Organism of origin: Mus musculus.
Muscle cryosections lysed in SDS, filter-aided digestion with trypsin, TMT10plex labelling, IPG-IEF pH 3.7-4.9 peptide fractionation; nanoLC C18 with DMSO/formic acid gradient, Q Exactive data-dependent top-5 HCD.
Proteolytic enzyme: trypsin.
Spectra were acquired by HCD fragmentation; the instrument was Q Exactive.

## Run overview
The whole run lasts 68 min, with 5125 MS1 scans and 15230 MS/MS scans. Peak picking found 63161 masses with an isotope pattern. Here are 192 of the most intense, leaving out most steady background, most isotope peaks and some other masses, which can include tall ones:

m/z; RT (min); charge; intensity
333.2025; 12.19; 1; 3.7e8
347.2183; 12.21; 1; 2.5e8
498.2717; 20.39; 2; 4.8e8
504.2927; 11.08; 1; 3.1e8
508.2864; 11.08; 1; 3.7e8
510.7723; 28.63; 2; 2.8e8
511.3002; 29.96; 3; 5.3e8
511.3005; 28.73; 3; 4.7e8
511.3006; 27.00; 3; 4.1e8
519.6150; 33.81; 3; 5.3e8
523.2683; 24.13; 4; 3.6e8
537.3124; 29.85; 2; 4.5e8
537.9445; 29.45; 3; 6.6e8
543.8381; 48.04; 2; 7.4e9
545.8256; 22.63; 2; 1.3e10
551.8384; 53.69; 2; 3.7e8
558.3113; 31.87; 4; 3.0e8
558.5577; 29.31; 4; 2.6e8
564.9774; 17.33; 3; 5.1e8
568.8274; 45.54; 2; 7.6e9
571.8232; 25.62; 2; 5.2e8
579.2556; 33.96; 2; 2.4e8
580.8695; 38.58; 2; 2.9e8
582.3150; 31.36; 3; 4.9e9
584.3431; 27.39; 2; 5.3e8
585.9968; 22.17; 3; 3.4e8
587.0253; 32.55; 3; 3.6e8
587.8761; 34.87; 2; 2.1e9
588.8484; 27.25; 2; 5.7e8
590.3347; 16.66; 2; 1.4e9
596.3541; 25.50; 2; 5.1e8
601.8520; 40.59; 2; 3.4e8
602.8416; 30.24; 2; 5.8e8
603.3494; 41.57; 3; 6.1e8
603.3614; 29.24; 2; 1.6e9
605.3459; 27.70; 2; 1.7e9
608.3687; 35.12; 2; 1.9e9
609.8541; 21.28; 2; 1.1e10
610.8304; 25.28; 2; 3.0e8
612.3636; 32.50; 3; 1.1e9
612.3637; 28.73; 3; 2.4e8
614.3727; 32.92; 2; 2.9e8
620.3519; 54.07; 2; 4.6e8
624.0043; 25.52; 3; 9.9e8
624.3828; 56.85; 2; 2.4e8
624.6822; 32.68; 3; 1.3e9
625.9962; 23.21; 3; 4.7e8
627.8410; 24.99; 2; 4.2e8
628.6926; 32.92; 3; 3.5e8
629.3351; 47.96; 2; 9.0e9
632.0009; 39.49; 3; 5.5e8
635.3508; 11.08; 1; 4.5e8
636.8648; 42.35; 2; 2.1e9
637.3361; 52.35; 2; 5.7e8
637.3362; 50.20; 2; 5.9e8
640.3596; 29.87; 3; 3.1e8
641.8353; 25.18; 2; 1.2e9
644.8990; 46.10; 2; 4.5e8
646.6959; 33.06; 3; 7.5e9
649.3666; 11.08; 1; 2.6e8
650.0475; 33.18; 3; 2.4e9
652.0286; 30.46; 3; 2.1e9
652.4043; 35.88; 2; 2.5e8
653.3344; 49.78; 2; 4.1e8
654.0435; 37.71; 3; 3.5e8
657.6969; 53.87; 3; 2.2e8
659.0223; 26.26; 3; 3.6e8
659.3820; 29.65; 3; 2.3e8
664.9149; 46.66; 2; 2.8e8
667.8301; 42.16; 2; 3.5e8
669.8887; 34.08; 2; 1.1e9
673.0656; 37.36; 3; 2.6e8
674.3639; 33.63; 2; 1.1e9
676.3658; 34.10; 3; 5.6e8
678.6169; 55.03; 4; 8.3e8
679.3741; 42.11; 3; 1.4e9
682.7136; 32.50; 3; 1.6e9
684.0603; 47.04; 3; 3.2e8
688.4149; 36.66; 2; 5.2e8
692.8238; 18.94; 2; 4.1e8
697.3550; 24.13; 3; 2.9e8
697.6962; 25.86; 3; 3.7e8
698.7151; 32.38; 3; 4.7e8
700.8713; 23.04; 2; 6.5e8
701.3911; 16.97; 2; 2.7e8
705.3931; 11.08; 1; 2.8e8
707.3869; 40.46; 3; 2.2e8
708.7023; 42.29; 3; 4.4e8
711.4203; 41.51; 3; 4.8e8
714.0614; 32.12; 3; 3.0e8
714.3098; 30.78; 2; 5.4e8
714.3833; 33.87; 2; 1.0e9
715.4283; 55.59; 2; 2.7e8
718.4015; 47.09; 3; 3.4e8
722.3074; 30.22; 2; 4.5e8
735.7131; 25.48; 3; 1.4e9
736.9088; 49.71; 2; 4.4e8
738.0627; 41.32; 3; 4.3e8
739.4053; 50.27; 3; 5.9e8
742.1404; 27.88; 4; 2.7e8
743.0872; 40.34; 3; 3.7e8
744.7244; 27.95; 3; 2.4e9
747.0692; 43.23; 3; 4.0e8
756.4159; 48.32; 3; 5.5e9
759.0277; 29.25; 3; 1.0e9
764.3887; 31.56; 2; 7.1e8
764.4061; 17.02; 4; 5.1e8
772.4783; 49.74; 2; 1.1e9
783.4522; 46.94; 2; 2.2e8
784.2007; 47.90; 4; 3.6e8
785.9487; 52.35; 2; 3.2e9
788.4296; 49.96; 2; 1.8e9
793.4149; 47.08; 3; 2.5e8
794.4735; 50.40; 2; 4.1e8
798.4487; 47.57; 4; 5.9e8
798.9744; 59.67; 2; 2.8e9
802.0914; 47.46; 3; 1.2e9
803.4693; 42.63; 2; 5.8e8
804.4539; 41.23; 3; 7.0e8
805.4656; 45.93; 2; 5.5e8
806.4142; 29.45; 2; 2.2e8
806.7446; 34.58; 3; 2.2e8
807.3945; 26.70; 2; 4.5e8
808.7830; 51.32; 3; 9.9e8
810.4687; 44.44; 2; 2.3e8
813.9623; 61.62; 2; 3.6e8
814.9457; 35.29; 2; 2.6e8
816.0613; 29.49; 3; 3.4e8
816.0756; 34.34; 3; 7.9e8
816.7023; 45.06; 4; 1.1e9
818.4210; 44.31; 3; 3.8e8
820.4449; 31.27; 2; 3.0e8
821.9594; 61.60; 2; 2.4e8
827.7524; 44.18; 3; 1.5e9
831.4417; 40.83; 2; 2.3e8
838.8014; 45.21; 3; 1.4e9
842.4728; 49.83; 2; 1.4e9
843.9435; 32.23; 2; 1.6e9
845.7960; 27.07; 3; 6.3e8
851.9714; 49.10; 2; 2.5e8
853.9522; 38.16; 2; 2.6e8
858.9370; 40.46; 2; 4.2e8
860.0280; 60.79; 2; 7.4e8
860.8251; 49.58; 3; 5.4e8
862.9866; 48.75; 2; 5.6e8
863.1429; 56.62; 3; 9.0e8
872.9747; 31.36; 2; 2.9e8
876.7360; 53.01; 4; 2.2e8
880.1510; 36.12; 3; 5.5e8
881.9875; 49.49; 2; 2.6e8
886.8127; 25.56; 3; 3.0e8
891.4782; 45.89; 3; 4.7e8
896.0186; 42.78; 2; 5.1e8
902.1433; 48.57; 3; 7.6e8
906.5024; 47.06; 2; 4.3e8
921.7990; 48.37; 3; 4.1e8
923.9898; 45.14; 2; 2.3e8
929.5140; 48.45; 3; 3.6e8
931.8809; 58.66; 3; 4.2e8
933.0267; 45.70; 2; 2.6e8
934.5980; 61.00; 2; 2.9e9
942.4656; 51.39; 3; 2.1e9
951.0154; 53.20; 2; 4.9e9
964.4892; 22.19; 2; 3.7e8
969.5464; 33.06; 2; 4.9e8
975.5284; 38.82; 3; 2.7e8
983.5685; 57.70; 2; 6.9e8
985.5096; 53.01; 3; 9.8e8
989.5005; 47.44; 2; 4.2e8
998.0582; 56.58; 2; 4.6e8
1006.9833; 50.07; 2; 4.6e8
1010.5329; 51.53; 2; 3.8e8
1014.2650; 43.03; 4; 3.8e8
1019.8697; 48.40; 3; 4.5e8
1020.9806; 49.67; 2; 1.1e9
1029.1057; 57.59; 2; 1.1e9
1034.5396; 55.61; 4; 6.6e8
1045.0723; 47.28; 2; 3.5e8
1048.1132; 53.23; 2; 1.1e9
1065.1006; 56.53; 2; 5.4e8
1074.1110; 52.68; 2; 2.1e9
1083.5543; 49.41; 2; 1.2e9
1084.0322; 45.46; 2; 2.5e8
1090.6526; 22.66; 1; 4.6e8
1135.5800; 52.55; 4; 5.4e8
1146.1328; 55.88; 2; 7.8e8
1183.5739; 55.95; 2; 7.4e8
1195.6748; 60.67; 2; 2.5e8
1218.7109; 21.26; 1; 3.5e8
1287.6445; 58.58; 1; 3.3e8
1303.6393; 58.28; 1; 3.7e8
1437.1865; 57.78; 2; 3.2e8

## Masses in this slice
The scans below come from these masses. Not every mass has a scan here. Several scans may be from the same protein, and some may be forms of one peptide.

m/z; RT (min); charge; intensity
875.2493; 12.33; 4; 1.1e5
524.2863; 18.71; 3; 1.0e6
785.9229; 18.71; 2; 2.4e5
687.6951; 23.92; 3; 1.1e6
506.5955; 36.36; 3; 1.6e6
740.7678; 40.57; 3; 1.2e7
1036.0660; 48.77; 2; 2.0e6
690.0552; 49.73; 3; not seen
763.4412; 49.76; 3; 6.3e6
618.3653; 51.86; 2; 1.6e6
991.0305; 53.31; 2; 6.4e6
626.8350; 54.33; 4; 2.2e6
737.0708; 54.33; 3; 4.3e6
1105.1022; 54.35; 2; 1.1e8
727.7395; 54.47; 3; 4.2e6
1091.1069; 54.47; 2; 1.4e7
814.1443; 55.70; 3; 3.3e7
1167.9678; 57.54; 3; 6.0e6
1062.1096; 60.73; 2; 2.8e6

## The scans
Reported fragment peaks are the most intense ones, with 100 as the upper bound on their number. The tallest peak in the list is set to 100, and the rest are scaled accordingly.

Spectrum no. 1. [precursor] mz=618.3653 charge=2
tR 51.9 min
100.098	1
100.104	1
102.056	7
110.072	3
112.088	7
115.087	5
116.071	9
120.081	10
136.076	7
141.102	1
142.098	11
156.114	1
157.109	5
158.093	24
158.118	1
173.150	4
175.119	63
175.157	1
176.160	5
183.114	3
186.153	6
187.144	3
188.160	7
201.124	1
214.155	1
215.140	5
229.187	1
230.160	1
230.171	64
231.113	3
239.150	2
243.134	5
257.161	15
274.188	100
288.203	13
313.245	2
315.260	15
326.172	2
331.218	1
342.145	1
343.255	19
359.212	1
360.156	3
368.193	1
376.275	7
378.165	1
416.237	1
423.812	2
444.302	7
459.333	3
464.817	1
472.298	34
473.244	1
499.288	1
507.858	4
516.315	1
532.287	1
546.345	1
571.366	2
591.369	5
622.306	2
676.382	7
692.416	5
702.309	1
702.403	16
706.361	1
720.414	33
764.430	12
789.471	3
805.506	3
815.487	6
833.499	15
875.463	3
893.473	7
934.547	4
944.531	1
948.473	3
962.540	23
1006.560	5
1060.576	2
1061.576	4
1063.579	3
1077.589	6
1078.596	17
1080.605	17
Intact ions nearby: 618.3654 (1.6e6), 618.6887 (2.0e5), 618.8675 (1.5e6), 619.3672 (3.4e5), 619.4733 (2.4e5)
Best candidate: [TMT6plex]-LEFTLEVR
Chance of being right: 99%
From: Small ribosomal subunit protein mS26 (Mrps26, Q80ZS3)
Marked peaks:
175.119,y1 +R
274.188,y2 +V
516.315,y4 +LE
764.430,y6 +FT
893.473,y7 +E
343.255,b1 +[TMT6plex]-L
472.298,b2 +E
720.414,b4 +FT
833.499,b5 +L
962.540,b6 +E
157.109,y1-H2O
158.093,y1-NH3
257.161,y2-NH3
499.288,y4-NH3
875.463,y7-H2O
702.403,b4-H2O
815.487,b5-H2O
944.531,b6-H2O
315.260,a1
444.302,a2
591.369,a3
692.416,a4
805.506,a5
934.547,a6
187.144,internal TL-CO
215.140,internal TL
243.134,internal LE
360.156,internal EFT-H2O
378.165,internal EFT
102.056,immonium E
112.088,immonium R-NH3
120.081,immonium F
230.171,tag ion

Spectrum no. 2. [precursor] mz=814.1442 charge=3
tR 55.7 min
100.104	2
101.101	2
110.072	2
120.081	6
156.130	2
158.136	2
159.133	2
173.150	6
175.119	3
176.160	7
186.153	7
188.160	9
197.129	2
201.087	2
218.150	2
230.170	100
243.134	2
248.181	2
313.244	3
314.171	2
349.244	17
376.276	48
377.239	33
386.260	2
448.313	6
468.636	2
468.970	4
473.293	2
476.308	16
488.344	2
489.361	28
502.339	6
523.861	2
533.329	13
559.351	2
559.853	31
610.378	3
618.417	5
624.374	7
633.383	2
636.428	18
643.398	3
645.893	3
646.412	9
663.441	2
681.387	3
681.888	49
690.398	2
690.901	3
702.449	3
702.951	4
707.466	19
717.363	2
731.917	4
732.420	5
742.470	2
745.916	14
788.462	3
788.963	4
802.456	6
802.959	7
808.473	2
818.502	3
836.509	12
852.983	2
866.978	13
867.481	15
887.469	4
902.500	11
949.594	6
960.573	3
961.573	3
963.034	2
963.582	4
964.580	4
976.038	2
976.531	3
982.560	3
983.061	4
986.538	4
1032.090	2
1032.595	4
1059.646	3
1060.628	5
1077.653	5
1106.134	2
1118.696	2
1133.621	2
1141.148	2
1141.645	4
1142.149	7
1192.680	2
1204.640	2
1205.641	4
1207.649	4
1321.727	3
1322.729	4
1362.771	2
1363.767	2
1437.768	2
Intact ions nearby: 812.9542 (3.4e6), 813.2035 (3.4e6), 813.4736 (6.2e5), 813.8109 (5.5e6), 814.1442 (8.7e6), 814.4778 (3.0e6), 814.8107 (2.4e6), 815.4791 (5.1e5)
Best candidate: not identified

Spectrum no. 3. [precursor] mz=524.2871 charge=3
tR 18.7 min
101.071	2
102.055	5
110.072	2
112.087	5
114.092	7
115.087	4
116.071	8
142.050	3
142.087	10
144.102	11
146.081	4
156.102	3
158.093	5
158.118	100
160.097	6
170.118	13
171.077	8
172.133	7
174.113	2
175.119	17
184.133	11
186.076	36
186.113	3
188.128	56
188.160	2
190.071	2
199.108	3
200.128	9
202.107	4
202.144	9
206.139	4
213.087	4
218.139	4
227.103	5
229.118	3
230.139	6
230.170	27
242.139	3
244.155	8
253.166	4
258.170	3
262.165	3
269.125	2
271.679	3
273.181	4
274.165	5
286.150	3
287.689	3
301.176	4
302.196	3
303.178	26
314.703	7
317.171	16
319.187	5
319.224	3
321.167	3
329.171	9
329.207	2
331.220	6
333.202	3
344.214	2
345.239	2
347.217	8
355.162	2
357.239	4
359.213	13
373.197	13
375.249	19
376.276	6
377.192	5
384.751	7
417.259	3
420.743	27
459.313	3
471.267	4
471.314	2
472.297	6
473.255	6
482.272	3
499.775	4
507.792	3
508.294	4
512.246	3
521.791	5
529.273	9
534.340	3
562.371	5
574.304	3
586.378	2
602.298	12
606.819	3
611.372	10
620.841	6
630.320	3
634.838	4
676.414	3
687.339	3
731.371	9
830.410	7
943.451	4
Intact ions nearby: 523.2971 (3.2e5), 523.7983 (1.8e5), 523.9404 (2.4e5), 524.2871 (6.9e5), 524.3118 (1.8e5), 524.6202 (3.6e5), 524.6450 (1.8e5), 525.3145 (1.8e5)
Best candidate: [TMT6plex]-ELRPDTTPEQR
Chance of being right: 99%
From: Microtubule-associated protein (Map4, A0A0G2JFH2)
Marked peaks:
175.119,y1 +R
303.178,y2 +Q
529.273,y4 +PE
630.320,y5 +T
731.371,y6 +T
943.451,y8 +PD
606.819,y10^2+ +LR
359.213,b1 +[TMT6plex]-E
472.297,b2 +L
314.703,b3^2+ +R
420.743,b5^2+ +PD
471.267,b6^2+ +T
521.791,b7^2+ +T
634.838,b9^2+ +PE
158.093,y1-NH3
286.150,y2-NH3
512.246,y4-NH3
611.372,b3-NH3
331.220,a1
355.162,internal PEQ
482.272,internal LRPD
101.071,immonium Q
102.055,immonium E
112.087,immonium R-NH3
230.170,tag ion

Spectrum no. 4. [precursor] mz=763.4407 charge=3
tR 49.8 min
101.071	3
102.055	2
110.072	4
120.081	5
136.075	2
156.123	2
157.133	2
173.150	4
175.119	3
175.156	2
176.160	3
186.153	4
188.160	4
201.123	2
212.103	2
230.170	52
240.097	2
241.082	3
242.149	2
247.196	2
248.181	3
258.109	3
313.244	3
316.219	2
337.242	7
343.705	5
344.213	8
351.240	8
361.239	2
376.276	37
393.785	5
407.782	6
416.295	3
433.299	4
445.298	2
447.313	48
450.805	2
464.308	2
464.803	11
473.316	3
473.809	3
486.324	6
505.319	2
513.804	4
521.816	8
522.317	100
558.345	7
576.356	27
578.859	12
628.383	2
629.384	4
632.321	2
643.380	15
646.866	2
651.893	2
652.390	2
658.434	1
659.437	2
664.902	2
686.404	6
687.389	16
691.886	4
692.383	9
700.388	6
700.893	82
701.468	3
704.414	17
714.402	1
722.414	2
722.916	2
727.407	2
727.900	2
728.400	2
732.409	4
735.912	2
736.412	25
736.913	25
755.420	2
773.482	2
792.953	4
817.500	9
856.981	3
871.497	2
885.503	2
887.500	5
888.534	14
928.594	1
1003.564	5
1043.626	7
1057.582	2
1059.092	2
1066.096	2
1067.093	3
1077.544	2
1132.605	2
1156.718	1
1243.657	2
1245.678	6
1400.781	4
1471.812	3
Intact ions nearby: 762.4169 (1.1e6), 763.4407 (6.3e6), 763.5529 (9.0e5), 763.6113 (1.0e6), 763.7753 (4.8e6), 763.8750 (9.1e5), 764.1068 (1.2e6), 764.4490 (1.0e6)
Best candidate: [TMT6plex]-NK[TMT6plex]LNDLEDALQQ[Deamidated]AK[TMT6plex]
Chance of being right: 99%
From: Keratin, type II cytoskeletal 1 (KRT1, P04264, Homo sapiens) (or a close relative), a common contaminant
Marked peaks:
376.276,y1 +K[TMT6plex]
447.313,y2 +A
576.356,y3 +Q[Deamidated]
704.414,y4 +Q
817.500,y5 +L
888.534,y6 +A
1003.564,y7 +D
1132.605,y8 +E
344.213,b1 +[TMT6plex]-N
701.468,b2 +K[TMT6plex]
351.240,b2^2+
407.782,b3^2+ +L
928.594,b4 +N
464.803,b4^2+
1043.626,b5 +D
522.317,b5^2+
1156.718,b6 +L
578.859,b6^2+
643.380,b7^2+ +E
1400.781,b8 +D
700.893,b8^2+
1471.812,b9 +A
736.412,b9^2+
792.953,b10^2+ +L
856.981,b11^2+ +Q
558.345,y3-H2O
686.404,y4-H2O
687.389,y4-NH3
513.804,b5-NH3^2+
691.886,b8-H2O^2+
692.383,b8-NH3^2+
727.407,b9-H2O^2+
727.900,b9-NH3^2+
316.219,a1
242.149,internal LQ
258.109,internal QQ[Deamidated]
101.071,immonium Q
102.055,immonium E
230.170,tag ion
728.400,b9-NH3^2+ isotope
736.913,b9^2+ isotope

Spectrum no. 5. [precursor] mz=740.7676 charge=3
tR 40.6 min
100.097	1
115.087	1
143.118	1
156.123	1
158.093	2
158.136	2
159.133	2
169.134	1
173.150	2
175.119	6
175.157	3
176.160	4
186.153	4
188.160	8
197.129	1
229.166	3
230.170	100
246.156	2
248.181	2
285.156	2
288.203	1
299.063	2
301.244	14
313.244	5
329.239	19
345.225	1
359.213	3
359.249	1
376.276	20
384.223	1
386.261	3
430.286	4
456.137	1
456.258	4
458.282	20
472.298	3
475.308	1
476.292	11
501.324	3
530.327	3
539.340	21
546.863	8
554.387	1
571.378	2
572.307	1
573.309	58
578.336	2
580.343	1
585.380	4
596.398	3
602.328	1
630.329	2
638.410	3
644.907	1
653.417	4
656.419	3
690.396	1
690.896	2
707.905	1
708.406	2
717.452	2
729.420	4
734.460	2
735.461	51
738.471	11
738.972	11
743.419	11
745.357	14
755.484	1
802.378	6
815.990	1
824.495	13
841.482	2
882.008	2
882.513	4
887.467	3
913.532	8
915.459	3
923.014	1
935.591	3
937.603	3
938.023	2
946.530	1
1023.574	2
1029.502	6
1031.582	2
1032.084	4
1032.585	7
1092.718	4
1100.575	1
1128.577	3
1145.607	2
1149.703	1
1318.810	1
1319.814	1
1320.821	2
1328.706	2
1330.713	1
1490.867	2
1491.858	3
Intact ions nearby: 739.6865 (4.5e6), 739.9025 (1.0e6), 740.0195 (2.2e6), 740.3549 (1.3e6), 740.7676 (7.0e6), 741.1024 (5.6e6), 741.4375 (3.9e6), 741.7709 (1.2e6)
Best candidate: [TMT6plex]-VEN[Deamidated]GDGINVK[TMT6plex]PVYK[TMT6plex]
Chance of being right: 70%
Competing matches: [TMT6plex]-VEN[Deamidated]GDGLNVK[TMT6plex]PVYK[TMT6plex] (30%)
Mass alone cannot separate the I and L versions.
From: Complement factor H (Cfh, P06909)
Marked peaks (best match):
376.276,y1 +K[TMT6plex]
539.340,y2 +Y
638.410,y3 +V
735.461,y4 +P
1092.718,y5 +K[TMT6plex]
546.863,y5^2+
596.398,y6^2+ +V
653.417,y7^2+ +N
738.471,y9^2+ +GI
824.495,y11^2+ +GD
882.008,y12^2+ +N[Deamidated]
946.530,y13^2+ +E
329.239,b1 +[TMT6plex]-V
458.282,b2 +E
573.309,b3 +N[Deamidated]
630.329,b4 +G
745.357,b5 +D
802.378,b6 +G
915.459,b7 +I
1029.502,b8 +N
1128.577,b9 +V
743.419,b10^2+ +K[TMT6plex]
841.482,b12^2+ +PV
923.014,b13^2+ +Y
359.249,y1-NH3
717.452,y4-H2O
644.907,y7-NH3^2+
938.023,y13-NH3^2+
301.244,a1
430.286,a2
887.467,a7
1100.575,a9
169.134,internal PV-CO
197.129,internal PV
285.156,internal GIN
384.223,internal GINV
554.387,internal VK[TMT6plex]P
571.378,internal NVK[TMT6plex]
230.170,tag ion
738.972,y9^2+ isotope
882.513,y12^2+ isotope

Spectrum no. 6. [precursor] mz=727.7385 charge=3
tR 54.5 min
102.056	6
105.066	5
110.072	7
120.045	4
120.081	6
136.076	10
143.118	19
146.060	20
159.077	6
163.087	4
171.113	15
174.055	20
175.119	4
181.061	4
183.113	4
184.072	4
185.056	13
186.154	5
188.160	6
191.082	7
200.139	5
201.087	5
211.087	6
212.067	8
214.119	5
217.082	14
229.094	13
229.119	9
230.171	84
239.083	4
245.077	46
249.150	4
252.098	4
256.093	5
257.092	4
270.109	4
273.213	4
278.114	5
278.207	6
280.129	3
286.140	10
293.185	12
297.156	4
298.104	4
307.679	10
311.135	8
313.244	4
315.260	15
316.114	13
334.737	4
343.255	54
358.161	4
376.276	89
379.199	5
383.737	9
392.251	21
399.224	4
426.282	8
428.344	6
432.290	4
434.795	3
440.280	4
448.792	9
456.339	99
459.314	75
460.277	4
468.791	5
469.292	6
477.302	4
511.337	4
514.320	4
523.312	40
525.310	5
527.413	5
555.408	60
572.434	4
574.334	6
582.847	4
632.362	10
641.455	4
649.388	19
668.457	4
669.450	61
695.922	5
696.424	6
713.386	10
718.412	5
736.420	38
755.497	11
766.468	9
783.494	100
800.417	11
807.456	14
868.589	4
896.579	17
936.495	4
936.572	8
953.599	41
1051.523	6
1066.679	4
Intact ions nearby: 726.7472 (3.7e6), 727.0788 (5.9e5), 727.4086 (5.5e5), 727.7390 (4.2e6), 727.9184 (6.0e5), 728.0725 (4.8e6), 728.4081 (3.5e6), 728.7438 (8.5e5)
Best candidate: [TMT6plex]-IIVNNLGIDEASW[Trp->Kynurenin]M[Oxidation]K[TMT6plex]
Chance of being right: 90%
From: Ryanodine receptor 1 (Ryr1, E9PZQ0)
Marked peaks:
376.276,y1 +K[TMT6plex]
523.312,y2 +M[Oxidation]
713.386,y3 +W[Trp->Kynurenin]
800.417,y4 +S
343.255,b1 +[TMT6plex]-I
456.339,b2 +I
555.408,b3 +V
669.450,b4 +N
783.494,b5 +N
896.579,b6 +L
953.599,b7 +G
1066.679,b8 +I
459.314,y2-CH4SO
649.388,y3-CH4SO
736.420,y4-CH4SO
807.456,y5-CH4SO
936.495,y6-CH4SO
1051.523,y7-CH4SO
766.468,b5-NH3
936.572,b7-NH3
315.260,a1
428.344,a2
527.413,a3
641.455,a4
755.497,a5
868.589,a6
143.118,internal LG-CO
159.077,internal AS
171.113,internal LG
201.087,internal EA
214.119,internal VN
217.082,internal DE-CO
229.094,internal NN
229.119,internal ID
245.077,internal DE
278.114,internal SW[Trp->Kynurenin]
286.140,internal GID
298.104,internal DEA-H2O
316.114,internal DEA
358.161,internal IDE
399.224,internal LGID
102.056,immonium E
230.171,tag ion

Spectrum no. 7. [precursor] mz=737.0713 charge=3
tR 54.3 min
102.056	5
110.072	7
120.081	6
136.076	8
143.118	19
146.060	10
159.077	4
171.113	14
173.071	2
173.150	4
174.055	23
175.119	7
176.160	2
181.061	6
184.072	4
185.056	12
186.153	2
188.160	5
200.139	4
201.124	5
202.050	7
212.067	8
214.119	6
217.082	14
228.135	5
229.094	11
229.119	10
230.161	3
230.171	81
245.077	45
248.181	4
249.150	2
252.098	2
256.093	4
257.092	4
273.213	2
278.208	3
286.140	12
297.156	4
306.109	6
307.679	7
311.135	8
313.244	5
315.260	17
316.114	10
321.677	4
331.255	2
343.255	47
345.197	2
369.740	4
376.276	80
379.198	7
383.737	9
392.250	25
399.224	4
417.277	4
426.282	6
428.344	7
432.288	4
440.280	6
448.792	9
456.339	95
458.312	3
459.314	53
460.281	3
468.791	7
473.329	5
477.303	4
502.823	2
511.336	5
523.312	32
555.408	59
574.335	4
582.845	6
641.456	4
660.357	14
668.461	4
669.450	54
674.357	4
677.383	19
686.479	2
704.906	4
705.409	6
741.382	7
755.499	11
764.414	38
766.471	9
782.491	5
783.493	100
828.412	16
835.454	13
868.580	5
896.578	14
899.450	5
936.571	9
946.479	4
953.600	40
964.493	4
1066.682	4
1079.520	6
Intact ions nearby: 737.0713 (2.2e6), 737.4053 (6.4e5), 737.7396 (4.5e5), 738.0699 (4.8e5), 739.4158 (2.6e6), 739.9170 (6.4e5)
Against scan 6, this peptide measures about 28.00 Da heavier. The peaks in common include that scan's b3, b4, b5, b6, b7, b8, y1 and y2. Moved by the same mass: that scan's y3 to 741.382, y4 to 828.412.
Best candidate: [TMT6plex]-IIVNNLGIDEASW[Dioxidation]M[Oxidation]K[TMT6plex]
Chance of being right: 90%
From: Ryanodine receptor 1 (Ryr1, E9PZQ0)
Marked peaks:
376.276,y1 +K[TMT6plex]
523.312,y2 +M[Oxidation]
741.382,y3 +W[Dioxidation]
828.412,y4 +S
899.450,y5 +A
343.255,b1 +[TMT6plex]-I
456.339,b2 +I
555.408,b3 +V
669.450,b4 +N
783.493,b5 +N
896.578,b6 +L
953.600,b7 +G
1066.682,b8 +I
459.314,y2-CH4SO
677.383,y3-CH4SO
764.414,y4-CH4SO
835.454,y5-CH4SO
964.493,y6-CH4SO
1079.520,y7-CH4SO
766.471,b5-NH3
936.571,b7-NH3
315.260,a1
428.344,a2
641.456,a4
755.499,a5
868.580,a6
143.118,internal LG-CO
159.077,internal AS
171.113,internal LG
200.139,internal NL-CO
201.124,internal ID-CO
214.119,internal VN
217.082,internal DE-CO
228.135,internal NL
229.094,internal NN
229.119,internal ID
245.077,internal DE
286.140,internal GID
306.109,internal SW[Dioxidation]
316.114,internal DEA
399.224,internal LGID
102.056,immonium E
230.171,tag ion

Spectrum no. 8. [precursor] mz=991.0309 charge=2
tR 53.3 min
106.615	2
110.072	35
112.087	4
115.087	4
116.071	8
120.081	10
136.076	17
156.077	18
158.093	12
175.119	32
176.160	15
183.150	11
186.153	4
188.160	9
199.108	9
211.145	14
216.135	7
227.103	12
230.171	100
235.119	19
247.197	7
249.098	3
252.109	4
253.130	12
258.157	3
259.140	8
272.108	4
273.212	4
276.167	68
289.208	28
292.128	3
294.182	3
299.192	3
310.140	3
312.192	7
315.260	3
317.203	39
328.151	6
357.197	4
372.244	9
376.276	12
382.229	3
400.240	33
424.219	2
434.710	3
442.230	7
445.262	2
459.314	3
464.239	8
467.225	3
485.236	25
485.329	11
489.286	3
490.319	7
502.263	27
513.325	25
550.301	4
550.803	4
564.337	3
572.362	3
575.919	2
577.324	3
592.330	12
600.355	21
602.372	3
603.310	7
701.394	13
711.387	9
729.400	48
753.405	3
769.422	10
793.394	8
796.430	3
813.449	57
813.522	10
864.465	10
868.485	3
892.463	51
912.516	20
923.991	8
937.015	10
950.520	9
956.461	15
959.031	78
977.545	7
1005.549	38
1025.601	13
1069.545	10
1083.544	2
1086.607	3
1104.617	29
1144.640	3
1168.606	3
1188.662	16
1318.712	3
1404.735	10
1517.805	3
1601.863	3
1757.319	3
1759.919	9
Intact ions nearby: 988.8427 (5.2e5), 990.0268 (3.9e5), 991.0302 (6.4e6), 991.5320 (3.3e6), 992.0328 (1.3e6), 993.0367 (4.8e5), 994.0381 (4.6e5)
Best candidate: [TMT6plex]-SM[Oxidation]LSEYIVPLTPETR
Chance of being right: 99%
From: Ryanodine receptor 1 (Ryr1, E9PZQ0)
Marked peaks:
175.119,y1 +R
276.167,y2 +T
502.263,y4 +PE
603.310,y5 +T
813.449,y7 +PL
912.516,y8 +V
1025.601,y9 +I
1188.662,y10 +Y
1404.735,y12 +SE
317.203,b1 +[TMT6plex]-S
464.239,b2 +M[Oxidation]
577.324,b3 +L
793.394,b5 +SE
956.461,b6 +Y
1069.545,b7 +I
1168.606,b8 +V
158.093,y1-NH3
258.157,y2-H2O
259.140,y2-NH3
485.236,y4-NH3
400.240,b2-CH4SO
513.325,b3-CH4SO
600.355,b4-CH4SO
729.400,b5-CH4SO
892.463,b6-CH4SO
1005.549,b7-CH4SO
1104.617,b8-CH4SO
289.208,a1
959.031,prec-CH4SO^2+
294.182,internal PLT-H2O
310.140,internal TPE-H2O
312.192,internal PLT
328.151,internal TPE
112.087,immonium R-NH3
136.076,immonium Y
230.171,tag ion

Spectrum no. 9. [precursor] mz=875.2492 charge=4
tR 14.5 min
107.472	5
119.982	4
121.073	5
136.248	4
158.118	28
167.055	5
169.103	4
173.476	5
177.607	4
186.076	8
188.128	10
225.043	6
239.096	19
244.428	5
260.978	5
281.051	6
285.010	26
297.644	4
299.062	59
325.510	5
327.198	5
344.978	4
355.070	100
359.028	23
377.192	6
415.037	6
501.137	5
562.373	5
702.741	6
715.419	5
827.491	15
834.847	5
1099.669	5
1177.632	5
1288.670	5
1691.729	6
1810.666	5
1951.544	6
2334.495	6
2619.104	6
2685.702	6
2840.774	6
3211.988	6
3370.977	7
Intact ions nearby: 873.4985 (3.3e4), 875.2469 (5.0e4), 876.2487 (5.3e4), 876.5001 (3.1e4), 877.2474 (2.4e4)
Best candidate: not identified

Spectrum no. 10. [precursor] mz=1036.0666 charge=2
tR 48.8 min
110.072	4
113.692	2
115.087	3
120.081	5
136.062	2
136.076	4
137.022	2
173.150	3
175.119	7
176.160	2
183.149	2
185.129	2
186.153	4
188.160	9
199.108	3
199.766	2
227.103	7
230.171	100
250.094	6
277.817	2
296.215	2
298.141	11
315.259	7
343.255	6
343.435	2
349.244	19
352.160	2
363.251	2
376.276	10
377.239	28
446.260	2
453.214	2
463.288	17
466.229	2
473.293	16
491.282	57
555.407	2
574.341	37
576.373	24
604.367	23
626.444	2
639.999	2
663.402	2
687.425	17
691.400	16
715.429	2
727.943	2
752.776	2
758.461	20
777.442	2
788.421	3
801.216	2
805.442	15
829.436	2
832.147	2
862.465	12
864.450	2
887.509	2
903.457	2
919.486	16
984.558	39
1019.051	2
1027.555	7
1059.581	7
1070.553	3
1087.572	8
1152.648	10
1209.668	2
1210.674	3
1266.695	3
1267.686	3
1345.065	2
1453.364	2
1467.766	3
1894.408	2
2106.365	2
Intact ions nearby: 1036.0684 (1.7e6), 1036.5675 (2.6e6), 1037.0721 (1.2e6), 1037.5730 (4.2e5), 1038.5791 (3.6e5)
Best candidate: [TMT6plex]-FNISNGGPAPEAITD[Dehydrated]K[TMT6plex]
Chance of being right: 90%
From: Phosphoglucomutase-1 (Pgm1, Q9D0F9)
Marked peaks:
376.276,y1 +K[TMT6plex]
473.293,y2 +D[Dehydrated]
574.341,y3 +T
687.425,y4 +I
758.461,y5 +A
887.509,y6 +E
984.558,y7 +P
1152.648,y9 +PA
1209.668,y10 +G
1266.695,y11 +G
1467.766,y13 +SN
377.239,b1 +[TMT6plex]-F
491.282,b2 +N
604.367,b3 +I
691.400,b4 +S
805.442,b5 +N
862.465,b6 +G
919.486,b7 +G
1087.572,b9 +PA
788.421,b5-NH3
1070.553,b9-NH3
349.244,a1
463.288,a2
576.373,a3
663.402,a4
777.442,a5
1059.581,a9
1027.555,prec-NH3^2+
185.129,internal AI
199.108,internal PE-CO
227.103,internal PE
298.141,internal APE
466.229,internal PAPEA
120.081,immonium F
230.171,tag ion
1210.674,y10 isotope

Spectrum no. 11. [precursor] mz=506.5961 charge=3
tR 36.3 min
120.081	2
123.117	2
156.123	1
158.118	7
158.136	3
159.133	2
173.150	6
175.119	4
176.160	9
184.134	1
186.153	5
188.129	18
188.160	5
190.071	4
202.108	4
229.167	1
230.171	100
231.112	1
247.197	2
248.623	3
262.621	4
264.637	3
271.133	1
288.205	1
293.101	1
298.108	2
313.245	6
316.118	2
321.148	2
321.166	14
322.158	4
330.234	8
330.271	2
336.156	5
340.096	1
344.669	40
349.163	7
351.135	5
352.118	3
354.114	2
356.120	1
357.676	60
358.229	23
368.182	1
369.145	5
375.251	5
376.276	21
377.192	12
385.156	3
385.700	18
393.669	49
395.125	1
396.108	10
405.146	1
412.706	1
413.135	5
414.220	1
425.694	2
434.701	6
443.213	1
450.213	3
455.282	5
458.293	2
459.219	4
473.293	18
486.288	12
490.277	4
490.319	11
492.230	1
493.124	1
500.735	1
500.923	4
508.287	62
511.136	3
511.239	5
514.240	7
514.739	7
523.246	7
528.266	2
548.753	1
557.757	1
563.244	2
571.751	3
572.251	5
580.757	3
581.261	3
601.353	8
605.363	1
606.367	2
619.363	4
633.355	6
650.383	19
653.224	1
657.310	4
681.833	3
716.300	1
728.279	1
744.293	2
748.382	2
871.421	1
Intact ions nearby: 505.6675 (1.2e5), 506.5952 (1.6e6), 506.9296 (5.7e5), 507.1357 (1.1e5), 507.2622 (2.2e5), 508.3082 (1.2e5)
Best candidate: [TMT6plex]-QQFDLENK[TMT6plex] and a calcium ion in place of two protons (+37.947 Da), position not fixed by the fragments
Chance of being right: 90%
From: Phosphoglucomutase-1 (Pgm1, Q9D0F9)
Marked peaks:
376.276,y1 +K[TMT6plex]
490.319,y2 +N
657.310,y3 +E[Cation:Ca]
385.700,y4^2+ +L
443.213,y5^2+ +D
358.229,b1 +[TMT6plex]-Q
486.288,b2 +Q
633.355,b3 +F
748.382,b4 +D
473.293,y2-NH3
434.701,y5-NH3^2+
330.234,a1
458.293,a2
605.363,a3
500.923,prec-NH3^3+
395.125,internal LE[Cation:Ca]N
396.108,internal DLE[Cation:Ca]
120.081,immonium F
230.171,tag ion

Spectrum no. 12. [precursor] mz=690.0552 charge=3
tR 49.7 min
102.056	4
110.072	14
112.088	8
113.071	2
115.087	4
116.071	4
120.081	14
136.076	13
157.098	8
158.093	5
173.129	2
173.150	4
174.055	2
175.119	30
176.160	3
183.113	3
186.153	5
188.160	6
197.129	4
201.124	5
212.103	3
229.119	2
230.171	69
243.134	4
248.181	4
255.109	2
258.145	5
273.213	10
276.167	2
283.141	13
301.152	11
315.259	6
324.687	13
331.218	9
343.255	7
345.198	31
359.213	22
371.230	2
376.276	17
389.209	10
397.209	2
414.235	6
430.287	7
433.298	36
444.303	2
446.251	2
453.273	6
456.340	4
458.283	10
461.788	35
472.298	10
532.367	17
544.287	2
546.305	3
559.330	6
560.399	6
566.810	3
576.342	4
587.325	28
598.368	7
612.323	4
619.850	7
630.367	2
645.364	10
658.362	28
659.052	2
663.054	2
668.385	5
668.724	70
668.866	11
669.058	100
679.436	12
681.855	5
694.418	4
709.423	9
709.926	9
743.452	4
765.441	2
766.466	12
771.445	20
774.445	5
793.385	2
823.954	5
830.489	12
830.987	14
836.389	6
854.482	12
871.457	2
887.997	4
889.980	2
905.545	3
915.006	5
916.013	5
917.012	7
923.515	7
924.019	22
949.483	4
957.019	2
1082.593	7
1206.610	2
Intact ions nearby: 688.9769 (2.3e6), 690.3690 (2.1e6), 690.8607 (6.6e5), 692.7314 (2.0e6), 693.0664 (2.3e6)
Best candidate: [TMT6plex]-DLEALM[Oxidation]LDRSFVGK[TMT6plex]
Chance of being right: 99%
From: Phosphoglucomutase-1 (Pgm1, Q9D0F9)
Marked peaks:
376.276,y1 +K[TMT6plex]
433.298,y2 +G
532.367,y3 +V
679.436,y4 +F
766.466,y5 +S
461.788,y6^2+ +R
345.198,b1 +[TMT6plex]-D
458.283,b2 +L
587.325,b3 +E
658.362,b4 +A
771.445,b5 +L
905.545,y6-NH3
453.273,y6-NH3^2+
854.482,b6-CH4SO
1082.593,b8-CH4SO
430.287,a2
559.330,a3
630.367,a4
743.452,a5
668.724,prec-CH4SO^3+
102.056,immonium E
112.088,immonium R-NH3
120.081,immonium F
230.171,tag ion
669.058,prec-CH4SO^3+ isotope

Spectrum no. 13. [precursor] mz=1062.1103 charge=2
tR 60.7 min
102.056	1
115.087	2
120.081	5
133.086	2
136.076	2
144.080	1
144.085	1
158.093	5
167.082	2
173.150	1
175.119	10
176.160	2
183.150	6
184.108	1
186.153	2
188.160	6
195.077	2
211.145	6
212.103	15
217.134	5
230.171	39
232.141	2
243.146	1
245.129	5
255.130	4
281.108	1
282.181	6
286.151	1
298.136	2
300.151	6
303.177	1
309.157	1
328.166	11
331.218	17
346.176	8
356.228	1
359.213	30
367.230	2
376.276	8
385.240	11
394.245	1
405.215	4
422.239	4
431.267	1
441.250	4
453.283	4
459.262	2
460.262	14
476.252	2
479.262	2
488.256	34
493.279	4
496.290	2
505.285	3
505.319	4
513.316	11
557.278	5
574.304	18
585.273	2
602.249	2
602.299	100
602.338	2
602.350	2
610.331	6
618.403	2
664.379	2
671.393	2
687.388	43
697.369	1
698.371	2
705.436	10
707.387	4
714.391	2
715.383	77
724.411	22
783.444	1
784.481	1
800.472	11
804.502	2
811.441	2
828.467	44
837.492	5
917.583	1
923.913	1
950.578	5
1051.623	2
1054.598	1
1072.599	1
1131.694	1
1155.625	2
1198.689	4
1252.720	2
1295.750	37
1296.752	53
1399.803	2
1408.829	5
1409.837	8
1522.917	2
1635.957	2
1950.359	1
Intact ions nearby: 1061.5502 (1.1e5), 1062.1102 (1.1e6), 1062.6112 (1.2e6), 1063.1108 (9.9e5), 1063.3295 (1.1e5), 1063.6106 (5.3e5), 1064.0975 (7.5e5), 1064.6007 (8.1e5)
Best candidate: [TMT6plex]-EENLLPFTIIPNPLAGR
Chance of being right: 99%
From: Histidine-rich calcium-binding protein (Hrc, Q9WVE4)
Marked peaks:
175.119,y1 +R
232.141,y2 +G
303.177,y3 +A
513.316,y5 +PL
724.411,y7 +PN
837.492,y8 +I
950.578,y9 +I
1051.623,y10 +T
1198.689,y11 +F
1295.750,y12 +P
1408.829,y13 +L
1635.957,y15 +NL
359.213,b1 +[TMT6plex]-E
488.256,b2 +E
602.299,b3 +N
715.383,b4 +L
828.467,b5 +L
1072.599,b7 +PF
1399.803,b10 +TII
158.093,y1-NH3
286.151,y3-NH3
496.290,y5-NH3
610.331,y6-NH3
707.387,y7-NH3
585.273,b3-NH3
697.369,b4-H2O
811.441,b5-NH3
1155.625,b8-H2O
331.218,a1
460.262,a2
574.304,a3
687.388,a4
800.472,a5
183.150,internal LP-CO
184.108,internal PN-CO
211.145,internal LP
212.103,internal PN
217.134,internal PF-CO
245.129,internal PF
282.181,internal PLA
309.157,internal PNP
328.166,internal PFT-H2O
346.176,internal PFT
422.239,internal IPNP
459.262,internal LPFT
493.279,internal PNPLA
102.056,immonium E
120.081,immonium F
230.171,tag ion
1296.752,y12 isotope
1409.837,y13 isotope

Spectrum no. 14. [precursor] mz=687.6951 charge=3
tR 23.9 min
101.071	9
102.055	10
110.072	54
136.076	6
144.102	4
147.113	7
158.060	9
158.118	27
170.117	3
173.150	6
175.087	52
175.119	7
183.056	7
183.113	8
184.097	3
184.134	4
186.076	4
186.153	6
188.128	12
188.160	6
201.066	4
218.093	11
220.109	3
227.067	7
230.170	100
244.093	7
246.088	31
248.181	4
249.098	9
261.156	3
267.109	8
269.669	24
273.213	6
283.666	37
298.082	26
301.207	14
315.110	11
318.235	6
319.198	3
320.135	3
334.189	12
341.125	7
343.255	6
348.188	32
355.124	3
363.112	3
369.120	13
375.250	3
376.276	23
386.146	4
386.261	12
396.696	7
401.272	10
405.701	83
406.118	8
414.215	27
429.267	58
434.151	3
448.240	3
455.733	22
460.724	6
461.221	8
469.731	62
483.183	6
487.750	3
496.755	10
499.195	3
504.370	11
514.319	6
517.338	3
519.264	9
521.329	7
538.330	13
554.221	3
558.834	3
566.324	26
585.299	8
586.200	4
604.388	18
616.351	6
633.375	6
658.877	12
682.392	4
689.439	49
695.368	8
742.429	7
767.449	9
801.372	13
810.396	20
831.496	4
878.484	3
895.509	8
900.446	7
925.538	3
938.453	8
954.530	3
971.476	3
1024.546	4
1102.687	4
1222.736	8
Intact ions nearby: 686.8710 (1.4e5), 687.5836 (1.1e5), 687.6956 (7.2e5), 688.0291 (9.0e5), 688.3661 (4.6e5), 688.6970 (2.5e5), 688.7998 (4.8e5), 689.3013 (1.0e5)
Best candidate: [TMT6plex]-AQHEDQVEQYK[Succinyl]K[TMT6plex]
Chance of being right: 90%
From: Prelamin-A/C (Lmna, P48678)
Marked peaks:
376.276,y1 +K[TMT6plex]
604.388,y2 +K[Succinyl]
767.449,y3 +Y
895.509,y4 +Q
1024.546,y5 +E
301.207,b1 +[TMT6plex]-A
429.267,b2 +Q
566.324,b3 +H
283.666,b3^2+
695.368,b4 +E
348.188,b4^2+
810.396,b5 +D
405.701,b5^2+
938.453,b6 +Q
469.731,b6^2+
519.264,b7^2+ +V
878.484,y4-NH3
396.696,b5-H2O^2+
460.724,b6-H2O^2+
461.221,b6-NH3^2+
273.213,a1
401.272,a2
538.330,a3
244.093,internal DQ
249.098,internal HE-H2O
267.109,internal HE
101.071,immonium Q
102.055,immonium E
110.072,immonium H
136.076,immonium Y
230.170,tag ion

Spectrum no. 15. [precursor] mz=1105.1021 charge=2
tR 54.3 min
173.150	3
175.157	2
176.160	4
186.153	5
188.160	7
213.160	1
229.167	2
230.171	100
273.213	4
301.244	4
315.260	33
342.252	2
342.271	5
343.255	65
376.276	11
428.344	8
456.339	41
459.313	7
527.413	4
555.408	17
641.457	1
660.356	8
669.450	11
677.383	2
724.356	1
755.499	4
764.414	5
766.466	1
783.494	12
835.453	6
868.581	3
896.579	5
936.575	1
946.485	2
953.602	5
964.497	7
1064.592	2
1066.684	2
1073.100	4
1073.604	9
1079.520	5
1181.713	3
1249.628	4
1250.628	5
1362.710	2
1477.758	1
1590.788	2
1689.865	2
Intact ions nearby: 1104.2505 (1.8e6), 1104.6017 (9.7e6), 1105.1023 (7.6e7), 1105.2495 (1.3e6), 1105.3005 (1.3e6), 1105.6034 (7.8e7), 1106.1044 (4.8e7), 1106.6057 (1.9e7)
The same neutral mass as scan 7, at another charge and at about the same time. Recurring here: scan 7's b2, b3, b4, b5, b6, b7, b8 and y1.
Best candidate: [TMT6plex]-IIVNNLGIDEASW[Dioxidation]M[Oxidation]K[TMT6plex]
Chance of being right: 90%
From: Ryanodine receptor 1 (Ryr1, E9PZQ0)
Marked peaks:
376.276,y1 +K[TMT6plex]
343.255,b1 +[TMT6plex]-I
456.339,b2 +I
555.408,b3 +V
669.450,b4 +N
783.494,b5 +N
896.579,b6 +L
953.602,b7 +G
1066.684,b8 +I
1181.713,b9 +D
459.313,y2-CH4SO
677.383,y3-CH4SO
724.356,y3-NH3
764.414,y4-CH4SO
835.453,y5-CH4SO
964.497,y6-CH4SO
1079.520,y7-CH4SO
1249.628,y9-CH4SO
1362.710,y10-CH4SO
1689.865,y13-CH4SO
766.466,b5-NH3
936.575,b7-NH3
315.260,a1
428.344,a2
527.413,a3
641.457,a4
755.499,a5
868.581,a6
1073.100,prec-CH4SO^2+
213.160,internal IV
230.171,tag ion
1250.628,y9-CH4SO isotope

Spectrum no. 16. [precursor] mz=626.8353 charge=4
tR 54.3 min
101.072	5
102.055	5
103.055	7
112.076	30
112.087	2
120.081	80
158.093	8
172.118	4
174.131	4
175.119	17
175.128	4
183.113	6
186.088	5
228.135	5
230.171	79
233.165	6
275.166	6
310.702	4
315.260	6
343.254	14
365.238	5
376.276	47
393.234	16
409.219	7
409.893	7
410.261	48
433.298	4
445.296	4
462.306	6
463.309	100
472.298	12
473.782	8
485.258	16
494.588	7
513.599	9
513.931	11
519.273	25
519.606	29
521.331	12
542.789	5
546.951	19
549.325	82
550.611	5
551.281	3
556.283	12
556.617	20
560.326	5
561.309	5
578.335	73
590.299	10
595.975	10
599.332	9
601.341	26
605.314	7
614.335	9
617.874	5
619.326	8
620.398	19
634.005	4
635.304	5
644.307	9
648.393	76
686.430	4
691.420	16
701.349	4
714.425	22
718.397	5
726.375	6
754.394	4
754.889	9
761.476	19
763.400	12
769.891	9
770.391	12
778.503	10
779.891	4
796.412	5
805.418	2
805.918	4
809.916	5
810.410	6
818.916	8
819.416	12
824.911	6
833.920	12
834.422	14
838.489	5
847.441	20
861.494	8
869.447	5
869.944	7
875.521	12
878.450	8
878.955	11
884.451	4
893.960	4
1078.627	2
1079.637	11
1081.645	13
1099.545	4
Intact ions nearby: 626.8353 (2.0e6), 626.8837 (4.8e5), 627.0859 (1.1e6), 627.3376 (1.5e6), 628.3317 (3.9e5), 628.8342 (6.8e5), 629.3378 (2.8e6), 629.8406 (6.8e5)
Best candidate: [TMT6plex]-YRVLNASAIPEGQFIDSK[TMT6plex] with a calcium ion in place of two protons (+37.947 Da) (unlocalised)
Chance of being right: 90%
From: Myosin-3 (Myh3, P13541)
Marked peaks:
376.276,y1 +K[TMT6plex]
463.309,y2 +S
578.335,y3 +D
691.420,y4 +I
838.489,y5 +F
644.307,y9^2+
779.891,y12^2+ +SAI
393.234,b1 +[TMT6plex]-Y
549.325,b2 +R
275.166,b2^2+
648.393,b3 +V
761.476,b4 +L
875.521,b5 +N
473.782,b6^2+ +A
769.891,b12^2+
833.920,b13^2+ +Q
445.296,y2-H2O
560.326,y3-H2O
561.309,y3-NH3
635.304,y9-H2O^2+
824.911,b13-H2O^2+
365.238,a1
521.331,a2
620.398,a3
158.093,internal NA-CO
186.088,internal NA
228.135,internal LN
101.072,immonium Q
112.087,immonium R-NH3
120.081,immonium F
230.171,tag ion
770.391,b12^2+ isotope
834.422,b13^2+ isotope

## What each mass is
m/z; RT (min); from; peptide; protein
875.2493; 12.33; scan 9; unknown; -
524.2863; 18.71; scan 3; [TMT6plex]-ELRPDTTPEQR; Map4
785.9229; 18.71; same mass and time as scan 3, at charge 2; [TMT6plex]-ELRPDTTPEQR; Map4
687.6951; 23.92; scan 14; [TMT6plex]-AQHEDQVEQYK[Succinyl]K[TMT6plex]; Lmna
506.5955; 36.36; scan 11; [TMT6plex]-QQFDLENK[TMT6plex] plus a calcium ion in place of two protons (+37.947 Da), site not determined; Pgm1
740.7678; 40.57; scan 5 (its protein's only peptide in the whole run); [TMT6plex]-VEN[Deamidated]GDGINVK[TMT6plex]PVYK[TMT6plex] (I or L uncertain); Cfh (rests on one peptide)
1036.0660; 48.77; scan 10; [TMT6plex]-FNISNGGPAPEAITD[Dehydrated]K[TMT6plex]; Pgm1
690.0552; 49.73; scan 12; [TMT6plex]-DLEALM[Oxidation]LDRSFVGK[TMT6plex]; Pgm1
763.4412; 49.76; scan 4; [TMT6plex]-NK[TMT6plex]LNDLEDALQQ[Deamidated]AK[TMT6plex]; KRT1 of Homo sapiens (or a close relative), a contaminant
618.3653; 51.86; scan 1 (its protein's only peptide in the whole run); [TMT6plex]-LEFTLEVR; Mrps26 (rests on one peptide)
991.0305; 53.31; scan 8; [TMT6plex]-SM[Oxidation]LSEYIVPLTPETR; Ryr1
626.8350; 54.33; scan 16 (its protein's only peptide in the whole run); [TMT6plex]-YRVLNASAIPEGQFIDSK[TMT6plex] with a calcium ion in place of two protons (+37.947 Da); the site is not settled; Myh3 (rests on one peptide)
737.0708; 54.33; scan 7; [TMT6plex]-IIVNNLGIDEASW[Dioxidation]M[Oxidation]K[TMT6plex]; Ryr1
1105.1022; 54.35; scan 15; [TMT6plex]-IIVNNLGIDEASW[Dioxidation]M[Oxidation]K[TMT6plex]; Ryr1
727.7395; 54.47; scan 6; [TMT6plex]-IIVNNLGIDEASW[Trp->Kynurenin]M[Oxidation]K[TMT6plex]; Ryr1
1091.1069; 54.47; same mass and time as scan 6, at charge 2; [TMT6plex]-IIVNNLGIDEASW[Trp->Kynurenin]M[Oxidation]K[TMT6plex]; Ryr1
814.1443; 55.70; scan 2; unknown; -
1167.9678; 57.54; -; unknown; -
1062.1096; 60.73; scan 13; [TMT6plex]-EENLLPFTIIPNPLAGR; Hrc

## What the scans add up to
- Scans 6, 7, 8 and 15: 2 peptides of Ryanodine receptor 1 (Ryr1, E9PZQ0). These scans cover residues 1730-1744 and 3323-3337 of its 5035 residues.
- Scans 10, 11 and 12: 3 peptides of Phosphoglucomutase-1 (Pgm1, Q9D0F9). These scans cover residues 131-146, 173-180 and 444-457 of its 562 residues.